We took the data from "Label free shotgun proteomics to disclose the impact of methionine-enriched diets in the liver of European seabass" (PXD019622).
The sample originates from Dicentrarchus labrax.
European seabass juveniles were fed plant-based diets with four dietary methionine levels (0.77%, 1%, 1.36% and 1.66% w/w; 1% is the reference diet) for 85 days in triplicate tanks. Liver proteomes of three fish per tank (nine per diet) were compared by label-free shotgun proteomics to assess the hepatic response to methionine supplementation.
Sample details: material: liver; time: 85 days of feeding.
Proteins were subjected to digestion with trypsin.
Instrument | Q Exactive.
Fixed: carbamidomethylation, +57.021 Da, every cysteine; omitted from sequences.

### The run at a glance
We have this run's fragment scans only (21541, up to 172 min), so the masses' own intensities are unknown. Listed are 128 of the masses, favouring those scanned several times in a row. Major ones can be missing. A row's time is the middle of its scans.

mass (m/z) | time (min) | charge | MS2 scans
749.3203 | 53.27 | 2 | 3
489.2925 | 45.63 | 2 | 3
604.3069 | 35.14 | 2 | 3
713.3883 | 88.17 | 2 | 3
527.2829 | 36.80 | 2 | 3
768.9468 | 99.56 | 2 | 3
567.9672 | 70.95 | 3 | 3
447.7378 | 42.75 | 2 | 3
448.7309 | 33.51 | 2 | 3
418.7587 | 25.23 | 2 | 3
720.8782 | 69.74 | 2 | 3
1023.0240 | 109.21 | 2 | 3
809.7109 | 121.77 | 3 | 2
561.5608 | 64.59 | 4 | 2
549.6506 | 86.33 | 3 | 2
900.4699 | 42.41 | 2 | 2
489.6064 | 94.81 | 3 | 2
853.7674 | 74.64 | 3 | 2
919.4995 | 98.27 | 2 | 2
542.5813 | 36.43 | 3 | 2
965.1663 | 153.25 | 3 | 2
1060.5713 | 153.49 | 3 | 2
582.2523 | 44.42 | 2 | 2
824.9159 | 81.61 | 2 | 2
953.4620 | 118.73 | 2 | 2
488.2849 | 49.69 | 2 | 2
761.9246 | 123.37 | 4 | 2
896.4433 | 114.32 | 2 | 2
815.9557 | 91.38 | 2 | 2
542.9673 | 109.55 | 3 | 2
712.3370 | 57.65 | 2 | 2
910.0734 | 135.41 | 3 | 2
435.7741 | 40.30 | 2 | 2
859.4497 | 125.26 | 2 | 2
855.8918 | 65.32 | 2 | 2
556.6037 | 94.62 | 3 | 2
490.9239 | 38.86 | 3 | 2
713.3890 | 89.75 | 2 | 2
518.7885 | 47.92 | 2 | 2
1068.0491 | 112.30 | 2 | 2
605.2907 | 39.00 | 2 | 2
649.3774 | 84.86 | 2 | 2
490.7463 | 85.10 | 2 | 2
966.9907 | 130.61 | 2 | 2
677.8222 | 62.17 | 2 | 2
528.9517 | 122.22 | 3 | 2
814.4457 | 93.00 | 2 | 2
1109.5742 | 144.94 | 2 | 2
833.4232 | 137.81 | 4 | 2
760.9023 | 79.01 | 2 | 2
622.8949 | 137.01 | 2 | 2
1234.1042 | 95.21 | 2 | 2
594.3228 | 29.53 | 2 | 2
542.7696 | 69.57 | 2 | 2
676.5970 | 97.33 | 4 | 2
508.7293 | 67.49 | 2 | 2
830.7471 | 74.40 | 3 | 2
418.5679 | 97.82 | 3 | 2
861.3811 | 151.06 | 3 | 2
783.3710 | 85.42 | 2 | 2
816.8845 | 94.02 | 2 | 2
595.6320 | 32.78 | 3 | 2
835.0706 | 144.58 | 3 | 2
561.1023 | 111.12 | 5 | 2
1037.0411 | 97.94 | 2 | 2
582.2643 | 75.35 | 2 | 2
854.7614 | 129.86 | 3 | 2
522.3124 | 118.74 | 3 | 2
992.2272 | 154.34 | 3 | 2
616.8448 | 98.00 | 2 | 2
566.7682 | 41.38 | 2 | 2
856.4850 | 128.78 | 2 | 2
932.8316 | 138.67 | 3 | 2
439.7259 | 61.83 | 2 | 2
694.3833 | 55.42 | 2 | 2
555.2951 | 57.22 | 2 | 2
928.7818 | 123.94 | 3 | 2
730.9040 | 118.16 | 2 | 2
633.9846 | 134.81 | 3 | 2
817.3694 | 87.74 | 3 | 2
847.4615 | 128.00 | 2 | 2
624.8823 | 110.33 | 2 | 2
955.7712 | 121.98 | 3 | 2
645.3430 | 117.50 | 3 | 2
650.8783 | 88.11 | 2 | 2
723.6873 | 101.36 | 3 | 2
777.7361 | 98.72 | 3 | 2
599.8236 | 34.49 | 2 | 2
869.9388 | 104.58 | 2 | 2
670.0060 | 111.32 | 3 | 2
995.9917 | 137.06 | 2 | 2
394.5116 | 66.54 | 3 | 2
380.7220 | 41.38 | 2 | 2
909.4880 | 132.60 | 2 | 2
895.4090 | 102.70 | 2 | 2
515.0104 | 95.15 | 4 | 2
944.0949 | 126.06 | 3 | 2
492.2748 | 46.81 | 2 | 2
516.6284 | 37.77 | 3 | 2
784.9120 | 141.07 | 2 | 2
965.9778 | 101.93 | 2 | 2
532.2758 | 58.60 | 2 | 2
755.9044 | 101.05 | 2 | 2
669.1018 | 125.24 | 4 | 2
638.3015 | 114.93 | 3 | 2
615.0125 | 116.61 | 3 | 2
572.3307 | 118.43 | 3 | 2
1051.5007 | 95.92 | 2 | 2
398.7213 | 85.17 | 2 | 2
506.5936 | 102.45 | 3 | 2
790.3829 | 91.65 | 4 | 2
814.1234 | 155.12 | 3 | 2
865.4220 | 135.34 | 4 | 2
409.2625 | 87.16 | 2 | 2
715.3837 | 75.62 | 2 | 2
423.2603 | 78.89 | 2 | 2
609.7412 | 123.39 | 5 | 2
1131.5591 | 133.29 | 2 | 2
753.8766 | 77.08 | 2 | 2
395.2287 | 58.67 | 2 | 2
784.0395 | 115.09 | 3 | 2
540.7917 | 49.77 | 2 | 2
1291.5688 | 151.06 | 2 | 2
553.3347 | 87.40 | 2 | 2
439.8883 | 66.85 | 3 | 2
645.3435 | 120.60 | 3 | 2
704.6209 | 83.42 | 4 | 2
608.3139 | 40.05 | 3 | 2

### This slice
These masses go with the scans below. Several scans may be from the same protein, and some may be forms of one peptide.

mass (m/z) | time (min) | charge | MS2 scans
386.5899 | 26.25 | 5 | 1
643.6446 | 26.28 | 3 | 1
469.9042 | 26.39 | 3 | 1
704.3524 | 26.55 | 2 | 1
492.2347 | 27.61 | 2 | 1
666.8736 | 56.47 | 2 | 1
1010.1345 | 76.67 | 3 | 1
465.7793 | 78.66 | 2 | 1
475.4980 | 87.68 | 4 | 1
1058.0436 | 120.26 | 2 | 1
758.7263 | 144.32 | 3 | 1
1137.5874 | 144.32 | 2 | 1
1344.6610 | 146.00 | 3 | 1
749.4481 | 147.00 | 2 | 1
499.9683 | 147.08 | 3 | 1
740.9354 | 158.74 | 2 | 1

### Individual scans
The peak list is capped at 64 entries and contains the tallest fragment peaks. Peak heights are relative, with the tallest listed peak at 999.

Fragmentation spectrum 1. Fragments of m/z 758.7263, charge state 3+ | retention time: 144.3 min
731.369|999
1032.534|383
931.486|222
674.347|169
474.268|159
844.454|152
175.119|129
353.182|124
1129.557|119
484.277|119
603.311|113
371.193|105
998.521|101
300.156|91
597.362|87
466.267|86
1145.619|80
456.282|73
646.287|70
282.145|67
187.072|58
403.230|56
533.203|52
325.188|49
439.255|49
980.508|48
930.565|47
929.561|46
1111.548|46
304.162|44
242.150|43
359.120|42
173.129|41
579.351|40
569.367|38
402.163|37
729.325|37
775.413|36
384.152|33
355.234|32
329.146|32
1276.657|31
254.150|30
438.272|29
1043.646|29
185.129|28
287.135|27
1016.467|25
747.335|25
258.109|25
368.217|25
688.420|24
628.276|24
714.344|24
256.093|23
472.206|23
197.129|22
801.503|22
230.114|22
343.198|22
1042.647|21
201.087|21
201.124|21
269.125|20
Ion assignments: {"175.119": "y1", "304.162": "y2", "403.230": "y3", "474.268": "y4", "603.311": "y5", "674.347": "y6", "731.369": "y7", "844.454": "y8", "931.486": "y9", "1032.534": "y10", "1145.619": "y11", "1276.657": "y12", "187.072": "b2", "300.156": "b3", "371.193": "b4", "484.277": "b5", "597.362": "b6", "998.521": "b10", "1129.557": "b11", "287.135": "y2-NH3", "714.344": "y7-NH3", "282.145": "b3-H2O", "353.182": "b4-H2O", "466.267": "b5-H2O", "579.351": "b6-H2O", "980.508": "b10-H2O", "1111.548": "b11-H2O", "343.198": "a4", "456.282": "a5", "569.367": "a6", "173.129": "int SL-CO", "185.129": "int LA", "201.087": "int AE", "201.124": "int SL", "230.114": "int TQ", "242.150": "int GLA", "258.109": "int GAE", "329.146": "int GAEA", "355.234": "int GLAL", "402.163": "int N[Deamidated]GTQ"}
Candidates:
- EGLALIN[Deamidated]GTQMITSLGAEAVER (90%)

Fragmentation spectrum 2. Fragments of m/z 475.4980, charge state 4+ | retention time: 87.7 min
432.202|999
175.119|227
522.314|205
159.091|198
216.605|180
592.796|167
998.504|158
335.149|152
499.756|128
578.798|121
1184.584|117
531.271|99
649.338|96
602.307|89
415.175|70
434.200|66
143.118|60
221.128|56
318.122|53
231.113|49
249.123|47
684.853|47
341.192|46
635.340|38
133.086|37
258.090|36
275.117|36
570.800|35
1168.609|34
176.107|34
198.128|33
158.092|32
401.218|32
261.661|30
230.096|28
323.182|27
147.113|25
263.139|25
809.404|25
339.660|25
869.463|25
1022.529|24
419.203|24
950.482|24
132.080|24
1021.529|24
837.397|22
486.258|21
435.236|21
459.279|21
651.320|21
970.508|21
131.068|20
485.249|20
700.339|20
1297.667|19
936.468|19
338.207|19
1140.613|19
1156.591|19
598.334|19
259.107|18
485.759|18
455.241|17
Ion assignments: {"175.119": "y1", "335.149": "y2", "432.202": "y3", "216.605": "y3++", "531.271": "y4", "602.307": "y5", "651.320": "y10++", "249.123": "b2", "485.249": "b4", "598.334": "b5", "869.463": "b7", "435.236": "b7++", "998.504": "b8", "499.756": "b8++", "1184.584": "b9", "592.796": "b9++", "1297.667": "b10", "649.338": "b10++", "684.853": "b11++", "158.092": "y1-NH3", "318.122": "y2-NH3", "415.175": "y3-NH3", "231.113": "b2-H2O", "221.128": "a2", "970.508": "a8", "1156.591": "a9", "230.096": "int PC-CO", "258.090": "int PC", "159.091": "immonium W"}
Candidates:
- FTVHIRDEWLAVPCR (99%)

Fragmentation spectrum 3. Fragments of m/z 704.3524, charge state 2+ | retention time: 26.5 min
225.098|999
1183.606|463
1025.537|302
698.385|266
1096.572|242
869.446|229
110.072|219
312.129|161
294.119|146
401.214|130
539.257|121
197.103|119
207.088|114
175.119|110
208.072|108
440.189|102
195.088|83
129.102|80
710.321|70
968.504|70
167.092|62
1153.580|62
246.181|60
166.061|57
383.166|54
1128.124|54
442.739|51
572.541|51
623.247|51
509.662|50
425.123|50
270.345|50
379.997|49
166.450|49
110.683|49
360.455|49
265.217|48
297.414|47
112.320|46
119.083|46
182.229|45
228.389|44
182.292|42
Ion assignments: {"175.119": "y1", "401.214": "y3", "698.385": "y6", "869.446": "y8", "1025.537": "y10", "1096.572": "y11", "1183.606": "y12", "225.098": "b2", "312.129": "b3", "383.166": "b4", "440.189": "b5", "539.257": "b6", "710.321": "b8", "207.088": "b2-H2O", "294.119": "b3-H2O", "197.103": "a2", "110.072": "immonium H"}
Candidates:
- SHSAGVGNPLSPER (99%)

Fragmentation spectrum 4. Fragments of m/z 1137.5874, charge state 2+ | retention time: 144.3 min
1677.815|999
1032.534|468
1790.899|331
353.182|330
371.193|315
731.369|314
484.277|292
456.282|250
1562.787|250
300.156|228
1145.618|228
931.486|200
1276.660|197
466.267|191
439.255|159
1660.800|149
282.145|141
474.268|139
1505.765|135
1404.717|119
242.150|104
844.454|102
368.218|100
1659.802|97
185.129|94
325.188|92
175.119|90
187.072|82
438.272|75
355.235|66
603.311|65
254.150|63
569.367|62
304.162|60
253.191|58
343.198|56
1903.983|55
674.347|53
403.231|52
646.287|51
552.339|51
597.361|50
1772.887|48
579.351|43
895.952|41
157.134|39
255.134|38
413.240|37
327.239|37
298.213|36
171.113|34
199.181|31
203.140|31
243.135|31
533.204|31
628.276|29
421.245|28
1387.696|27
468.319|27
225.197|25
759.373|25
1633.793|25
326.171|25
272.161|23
The same neutral mass as scan 1, in a different charge state and at about the same time. Shared peaks include that scan's y5, y6, y7, y8, y9, y10, y11 and y12.
Ion assignments: {"175.119": "y1", "304.162": "y2", "403.231": "y3", "474.268": "y4", "603.311": "y5", "674.347": "y6", "731.369": "y7", "844.454": "y8", "931.486": "y9", "1032.534": "y10", "1145.618": "y11", "1276.660": "y12", "1404.717": "y13", "1505.765": "y14", "1562.787": "y15", "1677.815": "y16", "1790.899": "y17", "895.952": "y17++", "1903.983": "y18", "187.072": "b2", "300.156": "b3", "371.193": "b4", "484.277": "b5", "597.361": "b6", "1387.696": "y13-NH3", "1659.802": "y16-H2O", "1660.800": "y16-NH3", "1772.887": "y17-H2O", "282.145": "b3-H2O", "353.182": "b4-H2O", "466.267": "b5-H2O", "579.351": "b6-H2O", "272.161": "a3", "343.198": "a4", "456.282": "a5", "569.367": "a6", "157.134": "int LA-CO", "171.113": "int GL", "185.129": "int LA", "242.150": "int GLA", "298.213": "int LAL", "355.235": "int GLAL", "413.240": "int ALIN[Deamidated]"}
Candidates:
- EGLALIN[Deamidated]GTQMITSLGAEAVER (99%)

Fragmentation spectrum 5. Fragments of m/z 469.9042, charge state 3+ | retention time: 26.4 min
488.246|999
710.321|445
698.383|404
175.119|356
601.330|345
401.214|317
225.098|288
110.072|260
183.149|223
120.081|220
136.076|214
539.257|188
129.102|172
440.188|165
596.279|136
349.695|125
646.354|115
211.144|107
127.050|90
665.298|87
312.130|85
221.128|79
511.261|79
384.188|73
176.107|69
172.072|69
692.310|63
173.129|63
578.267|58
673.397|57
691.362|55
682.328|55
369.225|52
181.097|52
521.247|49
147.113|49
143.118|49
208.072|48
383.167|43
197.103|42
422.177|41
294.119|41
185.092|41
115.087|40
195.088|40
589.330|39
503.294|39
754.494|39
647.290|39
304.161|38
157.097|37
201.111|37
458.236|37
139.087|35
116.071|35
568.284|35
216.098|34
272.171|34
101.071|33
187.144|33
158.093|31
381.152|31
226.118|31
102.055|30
The same neutral mass as scan 3, in a different charge state and at about the same time. Shared peaks include scan 3's b3, b4, b5, b6, b8, y1, y3 and y6.
Ion assignments: {"175.119": "y1", "304.161": "y2", "401.214": "y3", "201.111": "y3++", "488.246": "y4", "601.330": "y5", "698.383": "y6", "349.695": "y6++", "225.098": "b2", "312.130": "b3", "383.167": "b4", "440.188": "b5", "539.257": "b6", "596.279": "b7", "710.321": "b8", "158.093": "y1-NH3", "384.188": "y3-NH3", "294.119": "b3-H2O", "422.177": "b5-H2O", "521.247": "b6-H2O", "578.267": "b7-H2O", "692.310": "b8-H2O", "197.103": "a2", "511.261": "a6", "568.284": "a7", "682.328": "a8", "129.102": "int GV-CO", "157.097": "int GV", "172.072": "int GN", "183.149": "int PL-CO", "185.092": "int SP", "211.144": "int PL", "216.098": "int SAG", "102.055": "immonium E", "110.072": "immonium H"}
Candidates:
- SHSAGVGNPLSPER (99%)

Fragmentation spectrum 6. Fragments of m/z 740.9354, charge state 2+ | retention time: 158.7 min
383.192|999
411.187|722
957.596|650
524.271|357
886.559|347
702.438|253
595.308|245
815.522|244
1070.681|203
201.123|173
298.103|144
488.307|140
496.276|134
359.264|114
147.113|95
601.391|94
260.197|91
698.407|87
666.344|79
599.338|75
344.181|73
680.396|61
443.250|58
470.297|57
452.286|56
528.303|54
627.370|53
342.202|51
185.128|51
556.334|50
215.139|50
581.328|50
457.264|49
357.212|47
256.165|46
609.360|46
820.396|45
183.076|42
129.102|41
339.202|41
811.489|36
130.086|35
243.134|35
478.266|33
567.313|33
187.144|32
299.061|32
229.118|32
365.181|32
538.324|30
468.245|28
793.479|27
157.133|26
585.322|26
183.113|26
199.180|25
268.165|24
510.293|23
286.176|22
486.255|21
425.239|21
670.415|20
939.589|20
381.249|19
Ion assignments: {"147.113": "y1", "260.197": "y2", "359.264": "y3", "488.307": "y4", "601.391": "y5", "702.438": "y6", "815.522": "y7", "886.559": "y8", "957.596": "y9", "1070.681": "y10", "183.076": "b2", "298.103": "b3", "411.187": "b4", "524.271": "b5", "595.308": "b6", "666.344": "b7", "129.102": "y1-H2O", "130.086": "y1-NH3", "470.297": "y4-H2O", "939.589": "y9-H2O", "383.192": "a4", "496.276": "a5", "567.313": "a6", "157.133": "int IA-CO", "185.128": "int IA", "187.144": "int LT-CO", "201.123": "int DI-CO", "215.139": "int LT", "229.118": "int DI", "243.134": "int LE", "256.165": "int IAA", "268.165": "int ALT-H2O", "286.176": "int ALT", "342.202": "int DII", "344.181": "int TLE", "357.212": "int AALT", "443.250": "int TLEV", "457.264": "int LTLE"}
Candidates:
- [Gln->pyro-Glu]-QADIIAALTLEVLK (99%)

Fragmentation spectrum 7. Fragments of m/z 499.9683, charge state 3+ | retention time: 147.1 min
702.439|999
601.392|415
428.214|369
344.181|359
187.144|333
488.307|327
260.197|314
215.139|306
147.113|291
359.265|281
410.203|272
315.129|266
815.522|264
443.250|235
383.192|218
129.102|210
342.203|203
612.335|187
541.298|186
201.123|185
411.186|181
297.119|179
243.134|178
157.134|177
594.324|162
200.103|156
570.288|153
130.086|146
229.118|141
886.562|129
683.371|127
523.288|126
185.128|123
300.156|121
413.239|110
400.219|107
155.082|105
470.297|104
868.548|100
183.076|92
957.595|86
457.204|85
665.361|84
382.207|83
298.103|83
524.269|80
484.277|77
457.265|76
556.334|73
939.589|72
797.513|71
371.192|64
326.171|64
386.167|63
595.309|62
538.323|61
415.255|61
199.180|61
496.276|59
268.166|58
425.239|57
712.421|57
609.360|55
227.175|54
Relative to scan 6, this peptide measures about 17.03 Da heavier. Shared peaks include that scan's y2, y3, y4, y5, y6, y7, y8 and y9. Shifted by that mass: that scan's b2 to 200.103, b3 to 315.129, b4 to 428.214, b5 to 541.298, b6 to 612.335.
Ion assignments: {"147.113": "y1", "260.197": "y2", "359.265": "y3", "488.307": "y4", "601.392": "y5", "702.439": "y6", "815.522": "y7", "886.562": "y8", "957.595": "y9", "200.103": "b2", "315.129": "b3", "428.214": "b4", "541.298": "b5", "612.335": "b6", "683.371": "b7", "129.102": "y1-H2O", "130.086": "y1-NH3", "470.297": "y4-H2O", "797.513": "y7-H2O", "868.548": "y8-H2O", "939.589": "y9-H2O", "183.076": "b2-NH3", "297.119": "b3-H2O", "298.103": "b3-NH3", "410.203": "b4-H2O", "411.186": "b4-NH3", "523.288": "b5-H2O", "524.269": "b5-NH3", "594.324": "b6-H2O", "595.309": "b6-NH3", "665.361": "b7-H2O", "400.219": "a4", "157.134": "int IA-CO", "185.128": "int IA", "187.144": "int LT-CO", "199.180": "int II-CO", "201.123": "int DI-CO", "215.139": "int LT", "227.175": "int II", "229.118": "int DI", "243.134": "int LE", "300.156": "int ADI", "326.171": "int TLE-H2O", "342.203": "int DII", "344.181": "int TLE", "413.239": "int ADII", "443.250": "int TLEV", "457.265": "int LTLE"}
Candidates:
- QADIIAALTLEVLK (99%)

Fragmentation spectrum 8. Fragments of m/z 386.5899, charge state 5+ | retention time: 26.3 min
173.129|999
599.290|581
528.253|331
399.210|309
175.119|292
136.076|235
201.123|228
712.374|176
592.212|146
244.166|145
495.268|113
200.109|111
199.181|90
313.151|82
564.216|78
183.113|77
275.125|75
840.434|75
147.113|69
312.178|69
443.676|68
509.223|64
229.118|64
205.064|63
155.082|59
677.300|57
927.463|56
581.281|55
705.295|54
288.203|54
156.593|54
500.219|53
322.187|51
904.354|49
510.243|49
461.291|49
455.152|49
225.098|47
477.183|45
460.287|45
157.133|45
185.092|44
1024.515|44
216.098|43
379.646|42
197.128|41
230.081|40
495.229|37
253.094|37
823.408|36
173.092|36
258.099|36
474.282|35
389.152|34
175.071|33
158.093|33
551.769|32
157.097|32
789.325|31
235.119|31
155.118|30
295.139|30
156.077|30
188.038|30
Ion assignments: {"175.119": "y1", "312.178": "y2", "156.593": "y2++", "399.210": "y3", "200.109": "y3++", "528.253": "y4", "599.290": "y5", "712.374": "y6", "840.434": "y7", "927.463": "y8", "1024.515": "y9", "201.123": "b2", "158.093": "y1-NH3", "510.243": "y4-H2O", "823.408": "y7-NH3", "183.113": "b2-H2O", "173.129": "a2", "157.097": "int PS-CO", "185.092": "int PS", "216.098": "int SQ", "225.098": "int SH", "229.118": "int LD", "235.119": "int HP", "253.094": "int DH", "275.125": "int HH", "295.139": "int PSQ-H2O", "313.151": "int PSQ", "455.152": "int DSDH", "477.183": "int SDHH"}
Candidates:
- SLLDSDHHPSQIAESHR (99%)

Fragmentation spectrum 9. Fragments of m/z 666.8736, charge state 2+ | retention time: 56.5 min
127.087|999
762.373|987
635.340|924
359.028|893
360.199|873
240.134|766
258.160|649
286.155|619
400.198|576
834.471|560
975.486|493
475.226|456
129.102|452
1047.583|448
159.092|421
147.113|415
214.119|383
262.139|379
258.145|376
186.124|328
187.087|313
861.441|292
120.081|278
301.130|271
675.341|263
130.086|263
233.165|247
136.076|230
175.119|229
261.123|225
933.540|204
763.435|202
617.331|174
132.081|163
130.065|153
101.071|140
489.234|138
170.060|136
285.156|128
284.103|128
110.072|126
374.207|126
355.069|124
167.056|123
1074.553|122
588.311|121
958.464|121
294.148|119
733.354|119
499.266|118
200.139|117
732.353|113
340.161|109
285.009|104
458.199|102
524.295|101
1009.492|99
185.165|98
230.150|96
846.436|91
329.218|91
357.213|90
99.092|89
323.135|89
Ion assignments: {"147.113": "y1", "262.139": "y2", "635.340": "y5", "763.435": "y6", "834.471": "y7", "933.540": "y8", "1047.583": "y9", "524.295": "y9++", "617.331": "y10++", "286.155": "b2", "400.198": "b3", "499.266": "b4", "129.102": "y1-H2O", "130.086": "y1-NH3", "357.213": "y3-H2O", "258.160": "a2", "285.156": "int NVA", "374.207": "int PYI", "489.234": "int PYID", "136.076": "immonium Y", "159.092": "immonium W"}
Candidates:
- VWNVAKPYIDK (90%)

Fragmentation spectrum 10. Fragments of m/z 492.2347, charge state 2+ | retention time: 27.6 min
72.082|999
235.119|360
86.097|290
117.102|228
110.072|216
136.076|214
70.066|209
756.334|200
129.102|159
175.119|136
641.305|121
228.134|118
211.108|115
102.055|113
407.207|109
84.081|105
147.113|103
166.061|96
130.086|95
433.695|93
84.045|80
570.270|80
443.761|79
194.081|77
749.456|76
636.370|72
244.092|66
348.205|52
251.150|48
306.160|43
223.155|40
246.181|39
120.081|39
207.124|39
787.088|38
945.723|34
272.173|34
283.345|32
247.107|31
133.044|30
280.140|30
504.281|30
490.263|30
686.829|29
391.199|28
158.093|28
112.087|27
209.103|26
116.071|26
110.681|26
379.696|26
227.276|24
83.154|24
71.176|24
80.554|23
Ion assignments: {"175.119": "y1", "306.160": "y2", "407.207": "y3", "570.270": "y4", "641.305": "y5", "756.334": "y6", "228.134": "b2", "158.093": "y1-NH3", "433.695": "y7-H2O++", "211.108": "b2-NH3", "244.092": "int QD", "72.082": "immonium V", "84.045": "immonium Q-NH3", "112.087": "immonium R-NH3", "136.076": "immonium Y"}
Candidates:
- VQDAYTMR (99%)

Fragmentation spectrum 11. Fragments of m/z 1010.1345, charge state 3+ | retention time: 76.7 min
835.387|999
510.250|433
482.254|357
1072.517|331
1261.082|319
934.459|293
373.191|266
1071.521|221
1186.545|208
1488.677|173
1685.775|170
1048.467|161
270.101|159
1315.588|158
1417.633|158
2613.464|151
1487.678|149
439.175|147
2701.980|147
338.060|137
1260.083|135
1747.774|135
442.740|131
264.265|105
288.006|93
Ion assignments: {"835.387": "y8", "934.459": "y9", "1071.521": "y10", "1186.545": "y11", "1315.588": "y12", "1487.678": "y14", "1260.083": "y25++", "373.191": "b3", "510.250": "b4", "482.254": "a4", "1488.677": "y14 13C"}
Candidates:
- VLCHPSSVDSLSTSAATEDHVSMGGWAAR (90%)

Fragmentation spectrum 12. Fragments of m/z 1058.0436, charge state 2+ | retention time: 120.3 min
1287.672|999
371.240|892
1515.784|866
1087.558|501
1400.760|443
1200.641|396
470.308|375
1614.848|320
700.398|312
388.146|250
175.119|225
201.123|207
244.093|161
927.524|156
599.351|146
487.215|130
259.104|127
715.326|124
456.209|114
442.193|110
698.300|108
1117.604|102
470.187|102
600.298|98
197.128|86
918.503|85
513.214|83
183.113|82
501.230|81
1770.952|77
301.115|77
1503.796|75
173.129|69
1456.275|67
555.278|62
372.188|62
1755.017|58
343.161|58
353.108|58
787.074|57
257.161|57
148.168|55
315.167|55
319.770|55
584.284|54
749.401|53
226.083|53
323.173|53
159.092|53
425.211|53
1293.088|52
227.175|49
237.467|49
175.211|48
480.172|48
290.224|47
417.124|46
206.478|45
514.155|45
Ion assignments: {"175.119": "y1", "371.240": "y3", "470.308": "y4", "599.351": "y5", "700.398": "y6", "927.524": "y8", "1087.558": "y9", "1200.641": "y10", "1287.672": "y11", "1400.760": "y12", "1515.784": "y13", "1614.848": "y14", "201.123": "b2", "372.188": "b4", "501.230": "b5", "600.298": "b6", "715.326": "b7", "257.161": "y2-NH3", "183.113": "b2-H2O", "698.300": "b7-NH3", "173.129": "a2", "197.128": "int VP", "226.083": "int NE-H2O", "244.093": "int NE", "259.104": "int SGN", "301.115": "int GNE", "343.161": "int NEV", "388.146": "int SGNE"}
Candidates:
- ISGNEVDLSLCNLTEVPVR (99%)

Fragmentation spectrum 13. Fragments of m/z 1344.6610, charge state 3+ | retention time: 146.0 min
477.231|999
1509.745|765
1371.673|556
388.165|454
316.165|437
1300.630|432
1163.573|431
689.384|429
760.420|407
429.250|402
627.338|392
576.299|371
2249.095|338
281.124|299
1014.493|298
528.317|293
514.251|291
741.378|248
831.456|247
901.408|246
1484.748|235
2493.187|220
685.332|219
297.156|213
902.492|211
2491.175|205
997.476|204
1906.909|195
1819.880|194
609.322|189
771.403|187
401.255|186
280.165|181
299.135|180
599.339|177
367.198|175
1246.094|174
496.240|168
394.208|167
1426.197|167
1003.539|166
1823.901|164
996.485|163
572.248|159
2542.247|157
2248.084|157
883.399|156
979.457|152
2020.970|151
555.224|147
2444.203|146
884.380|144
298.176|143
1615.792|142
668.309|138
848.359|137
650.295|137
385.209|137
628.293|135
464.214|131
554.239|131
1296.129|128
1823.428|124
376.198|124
Ion assignments: {"477.231": "y4", "576.299": "y5", "689.384": "y6", "760.420": "y7", "831.456": "y8", "902.492": "y9", "1003.539": "y10", "1163.573": "y11", "1300.630": "y12", "1371.673": "y13", "1484.748": "y14", "1615.792": "y15", "1819.880": "y17", "1906.909": "y18", "2020.970": "y19", "2248.084": "y22", "2491.175": "y24", "1246.094": "y24++", "1509.745": "y29++", "388.165": "b3", "572.248": "b5", "685.332": "b6", "901.408": "b8", "1014.493": "b9", "554.239": "b5-H2O", "555.224": "b5-NH3", "668.309": "b6-NH3", "883.399": "b8-H2O", "884.380": "b8-NH3", "996.485": "b9-H2O", "1823.901": "b17-H2O", "1426.197": "b27-H2O++", "280.165": "int PSL-H2O", "281.124": "int NPS-H2O", "298.176": "int PSL", "299.135": "int NPS", "316.165": "int PAF", "385.209": "int PSLS", "429.250": "int LPAF", "514.251": "int PSLSE", "528.317": "int PAFLV", "627.338": "int PSLSEL", "2249.095": "y22 13C"}
Candidates:
- LCNPSLSELPAFLVNEGGLNSGFMIAHCTAAALVSENK (99%)

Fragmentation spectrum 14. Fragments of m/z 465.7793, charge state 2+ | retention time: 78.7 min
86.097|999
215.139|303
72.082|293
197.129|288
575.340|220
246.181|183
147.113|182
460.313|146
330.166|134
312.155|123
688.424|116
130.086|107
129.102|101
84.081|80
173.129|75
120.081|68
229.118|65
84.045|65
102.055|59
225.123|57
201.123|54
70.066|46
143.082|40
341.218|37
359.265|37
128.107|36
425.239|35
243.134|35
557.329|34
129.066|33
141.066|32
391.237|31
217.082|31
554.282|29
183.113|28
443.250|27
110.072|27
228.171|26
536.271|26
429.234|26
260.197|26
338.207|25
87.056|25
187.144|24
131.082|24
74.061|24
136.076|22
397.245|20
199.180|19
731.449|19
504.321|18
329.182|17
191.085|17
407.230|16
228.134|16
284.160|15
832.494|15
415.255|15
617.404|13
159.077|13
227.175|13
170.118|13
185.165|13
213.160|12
Ion assignments: {"147.113": "y1", "246.181": "y2", "359.265": "y3", "460.313": "y4", "575.340": "y5", "688.424": "y6", "243.134": "b2", "129.102": "y1-H2O", "130.086": "y1-NH3", "228.171": "y2-H2O", "557.329": "y5-H2O", "225.123": "b2-H2O", "338.207": "b3-H2O", "554.282": "b5-H2O", "102.055": "a1", "215.139": "a2", "185.165": "int IV-CO", "199.180": "int LL-CO", "201.123": "int LD-CO", "213.160": "int IV", "217.082": "int DT", "227.175": "int LL", "229.118": "int LD", "312.155": "int LDT-H2O", "330.166": "int LDT", "429.234": "int DTIV", "443.250": "int LLDT", "72.082": "immonium V", "74.061": "immonium T", "84.045": "immonium E-H2O", "84.081": "immonium K-NH3", "86.097": "immonium L/I"}
Candidates:
- ELLDTIVK (99%)

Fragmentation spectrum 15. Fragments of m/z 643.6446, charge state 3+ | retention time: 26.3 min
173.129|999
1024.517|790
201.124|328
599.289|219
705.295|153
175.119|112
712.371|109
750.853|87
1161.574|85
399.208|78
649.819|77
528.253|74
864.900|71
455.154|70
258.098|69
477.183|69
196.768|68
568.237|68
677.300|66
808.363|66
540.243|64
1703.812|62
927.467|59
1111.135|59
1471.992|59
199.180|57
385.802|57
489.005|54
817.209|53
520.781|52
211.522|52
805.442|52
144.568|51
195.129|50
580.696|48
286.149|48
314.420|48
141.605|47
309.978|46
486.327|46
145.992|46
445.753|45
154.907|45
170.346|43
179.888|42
The same neutral mass as scan 8, in a different charge state and at about the same time. Shared peaks include that scan's b2, y1, y3, y4, y5, y6, y8 and y9.
Ion assignments: {"175.119": "y1", "399.208": "y3", "528.253": "y4", "599.289": "y5", "712.371": "y6", "927.467": "y8", "1024.517": "y9", "1161.574": "y10", "649.819": "y11++", "750.853": "y13++", "808.363": "y14++", "864.900": "y15++", "201.124": "b2", "173.129": "a2", "455.154": "int DSDH", "477.183": "int SDHH"}
Candidates:
- SLLDSDHHPSQIAESHR (99%)

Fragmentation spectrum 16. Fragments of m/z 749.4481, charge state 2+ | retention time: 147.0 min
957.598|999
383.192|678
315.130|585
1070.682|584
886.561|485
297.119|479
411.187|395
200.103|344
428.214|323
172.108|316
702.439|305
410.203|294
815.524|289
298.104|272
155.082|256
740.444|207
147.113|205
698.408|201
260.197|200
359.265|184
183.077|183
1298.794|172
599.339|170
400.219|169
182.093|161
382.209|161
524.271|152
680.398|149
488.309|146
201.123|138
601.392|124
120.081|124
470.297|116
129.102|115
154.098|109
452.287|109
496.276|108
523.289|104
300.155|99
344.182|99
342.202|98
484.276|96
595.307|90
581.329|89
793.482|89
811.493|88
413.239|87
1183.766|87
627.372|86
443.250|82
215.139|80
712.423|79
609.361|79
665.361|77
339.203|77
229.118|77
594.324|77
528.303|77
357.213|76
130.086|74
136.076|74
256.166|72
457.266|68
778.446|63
The same neutral mass as scan 7, at another charge and at about the same time. Recurring here: that scan's y2, y3, y4, y5, y6, y7, y8 and y9.
Ion assignments: {"147.113": "y1", "260.197": "y2", "359.265": "y3", "488.309": "y4", "601.392": "y5", "702.439": "y6", "815.524": "y7", "886.561": "y8", "957.598": "y9", "1070.682": "y10", "1183.766": "y11", "1298.794": "y12", "200.103": "b2", "315.130": "b3", "428.214": "b4", "129.102": "y1-H2O", "130.086": "y1-NH3", "470.297": "y4-H2O", "182.093": "b2-H2O", "183.077": "b2-NH3", "297.119": "b3-H2O", "298.104": "b3-NH3", "410.203": "b4-H2O", "411.187": "b4-NH3", "523.289": "b5-H2O", "524.271": "b5-NH3", "594.324": "b6-H2O", "595.307": "b6-NH3", "665.361": "b7-H2O", "778.446": "b8-H2O", "172.108": "a2", "400.219": "a4", "740.444": "parent-H2O++", "201.123": "int DI-CO", "215.139": "int LT", "229.118": "int DI", "256.166": "int IAA", "300.155": "int ADI", "342.202": "int DII", "344.182": "int TLE", "357.213": "int AALT", "413.239": "int ADII", "443.250": "int TLEV", "457.266": "int LTLE"}
Candidates:
- QADIIAALTLEVLK (99%)

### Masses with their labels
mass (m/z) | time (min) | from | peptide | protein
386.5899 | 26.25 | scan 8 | SLLDSDHHPSQIAESHR | hal
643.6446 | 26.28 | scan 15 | SLLDSDHHPSQIAESHR | hal
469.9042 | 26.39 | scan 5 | SHSAGVGNPLSPER | hal
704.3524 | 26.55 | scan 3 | SHSAGVGNPLSPER | hal
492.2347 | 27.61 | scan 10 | VQDAYTMR | hal
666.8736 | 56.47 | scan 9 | VWNVAKPYIDK | hal
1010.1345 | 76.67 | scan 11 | VLCHPSSVDSLSTSAATEDHVSMGGWAAR | hal
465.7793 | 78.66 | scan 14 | ELLDTIVK | hal
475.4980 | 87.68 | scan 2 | FTVHIRDEWLAVPCR | hal
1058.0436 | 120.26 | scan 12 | ISGNEVDLSLCNLTEVPVR | lrrc59
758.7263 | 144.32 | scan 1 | EGLALIN[Deamidated]GTQMITSLGAEAVER | hal
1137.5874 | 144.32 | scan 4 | EGLALIN[Deamidated]GTQMITSLGAEAVER | hal
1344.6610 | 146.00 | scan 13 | LCNPSLSELPAFLVNEGGLNSGFMIAHCTAAALVSENK | hal
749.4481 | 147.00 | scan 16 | QADIIAALTLEVLK | hal
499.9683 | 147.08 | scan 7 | QADIIAALTLEVLK | hal
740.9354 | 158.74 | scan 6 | [Gln->pyro-Glu]-QADIIAALTLEVLK | hal

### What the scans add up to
- Scans 1, 2, 3, 4, 5, 6, 7, 8, 9, 10, 11, 13, 14, 15 and 16: 10 peptides of Histidine ammonia-lyase (hal, A0A8C4IAH0). These scans cover residues 4-18, 151-158, 193-206, 301-322, 329-342, 370-386, 391-398, 474-540 and 612-622 of its 654 residues.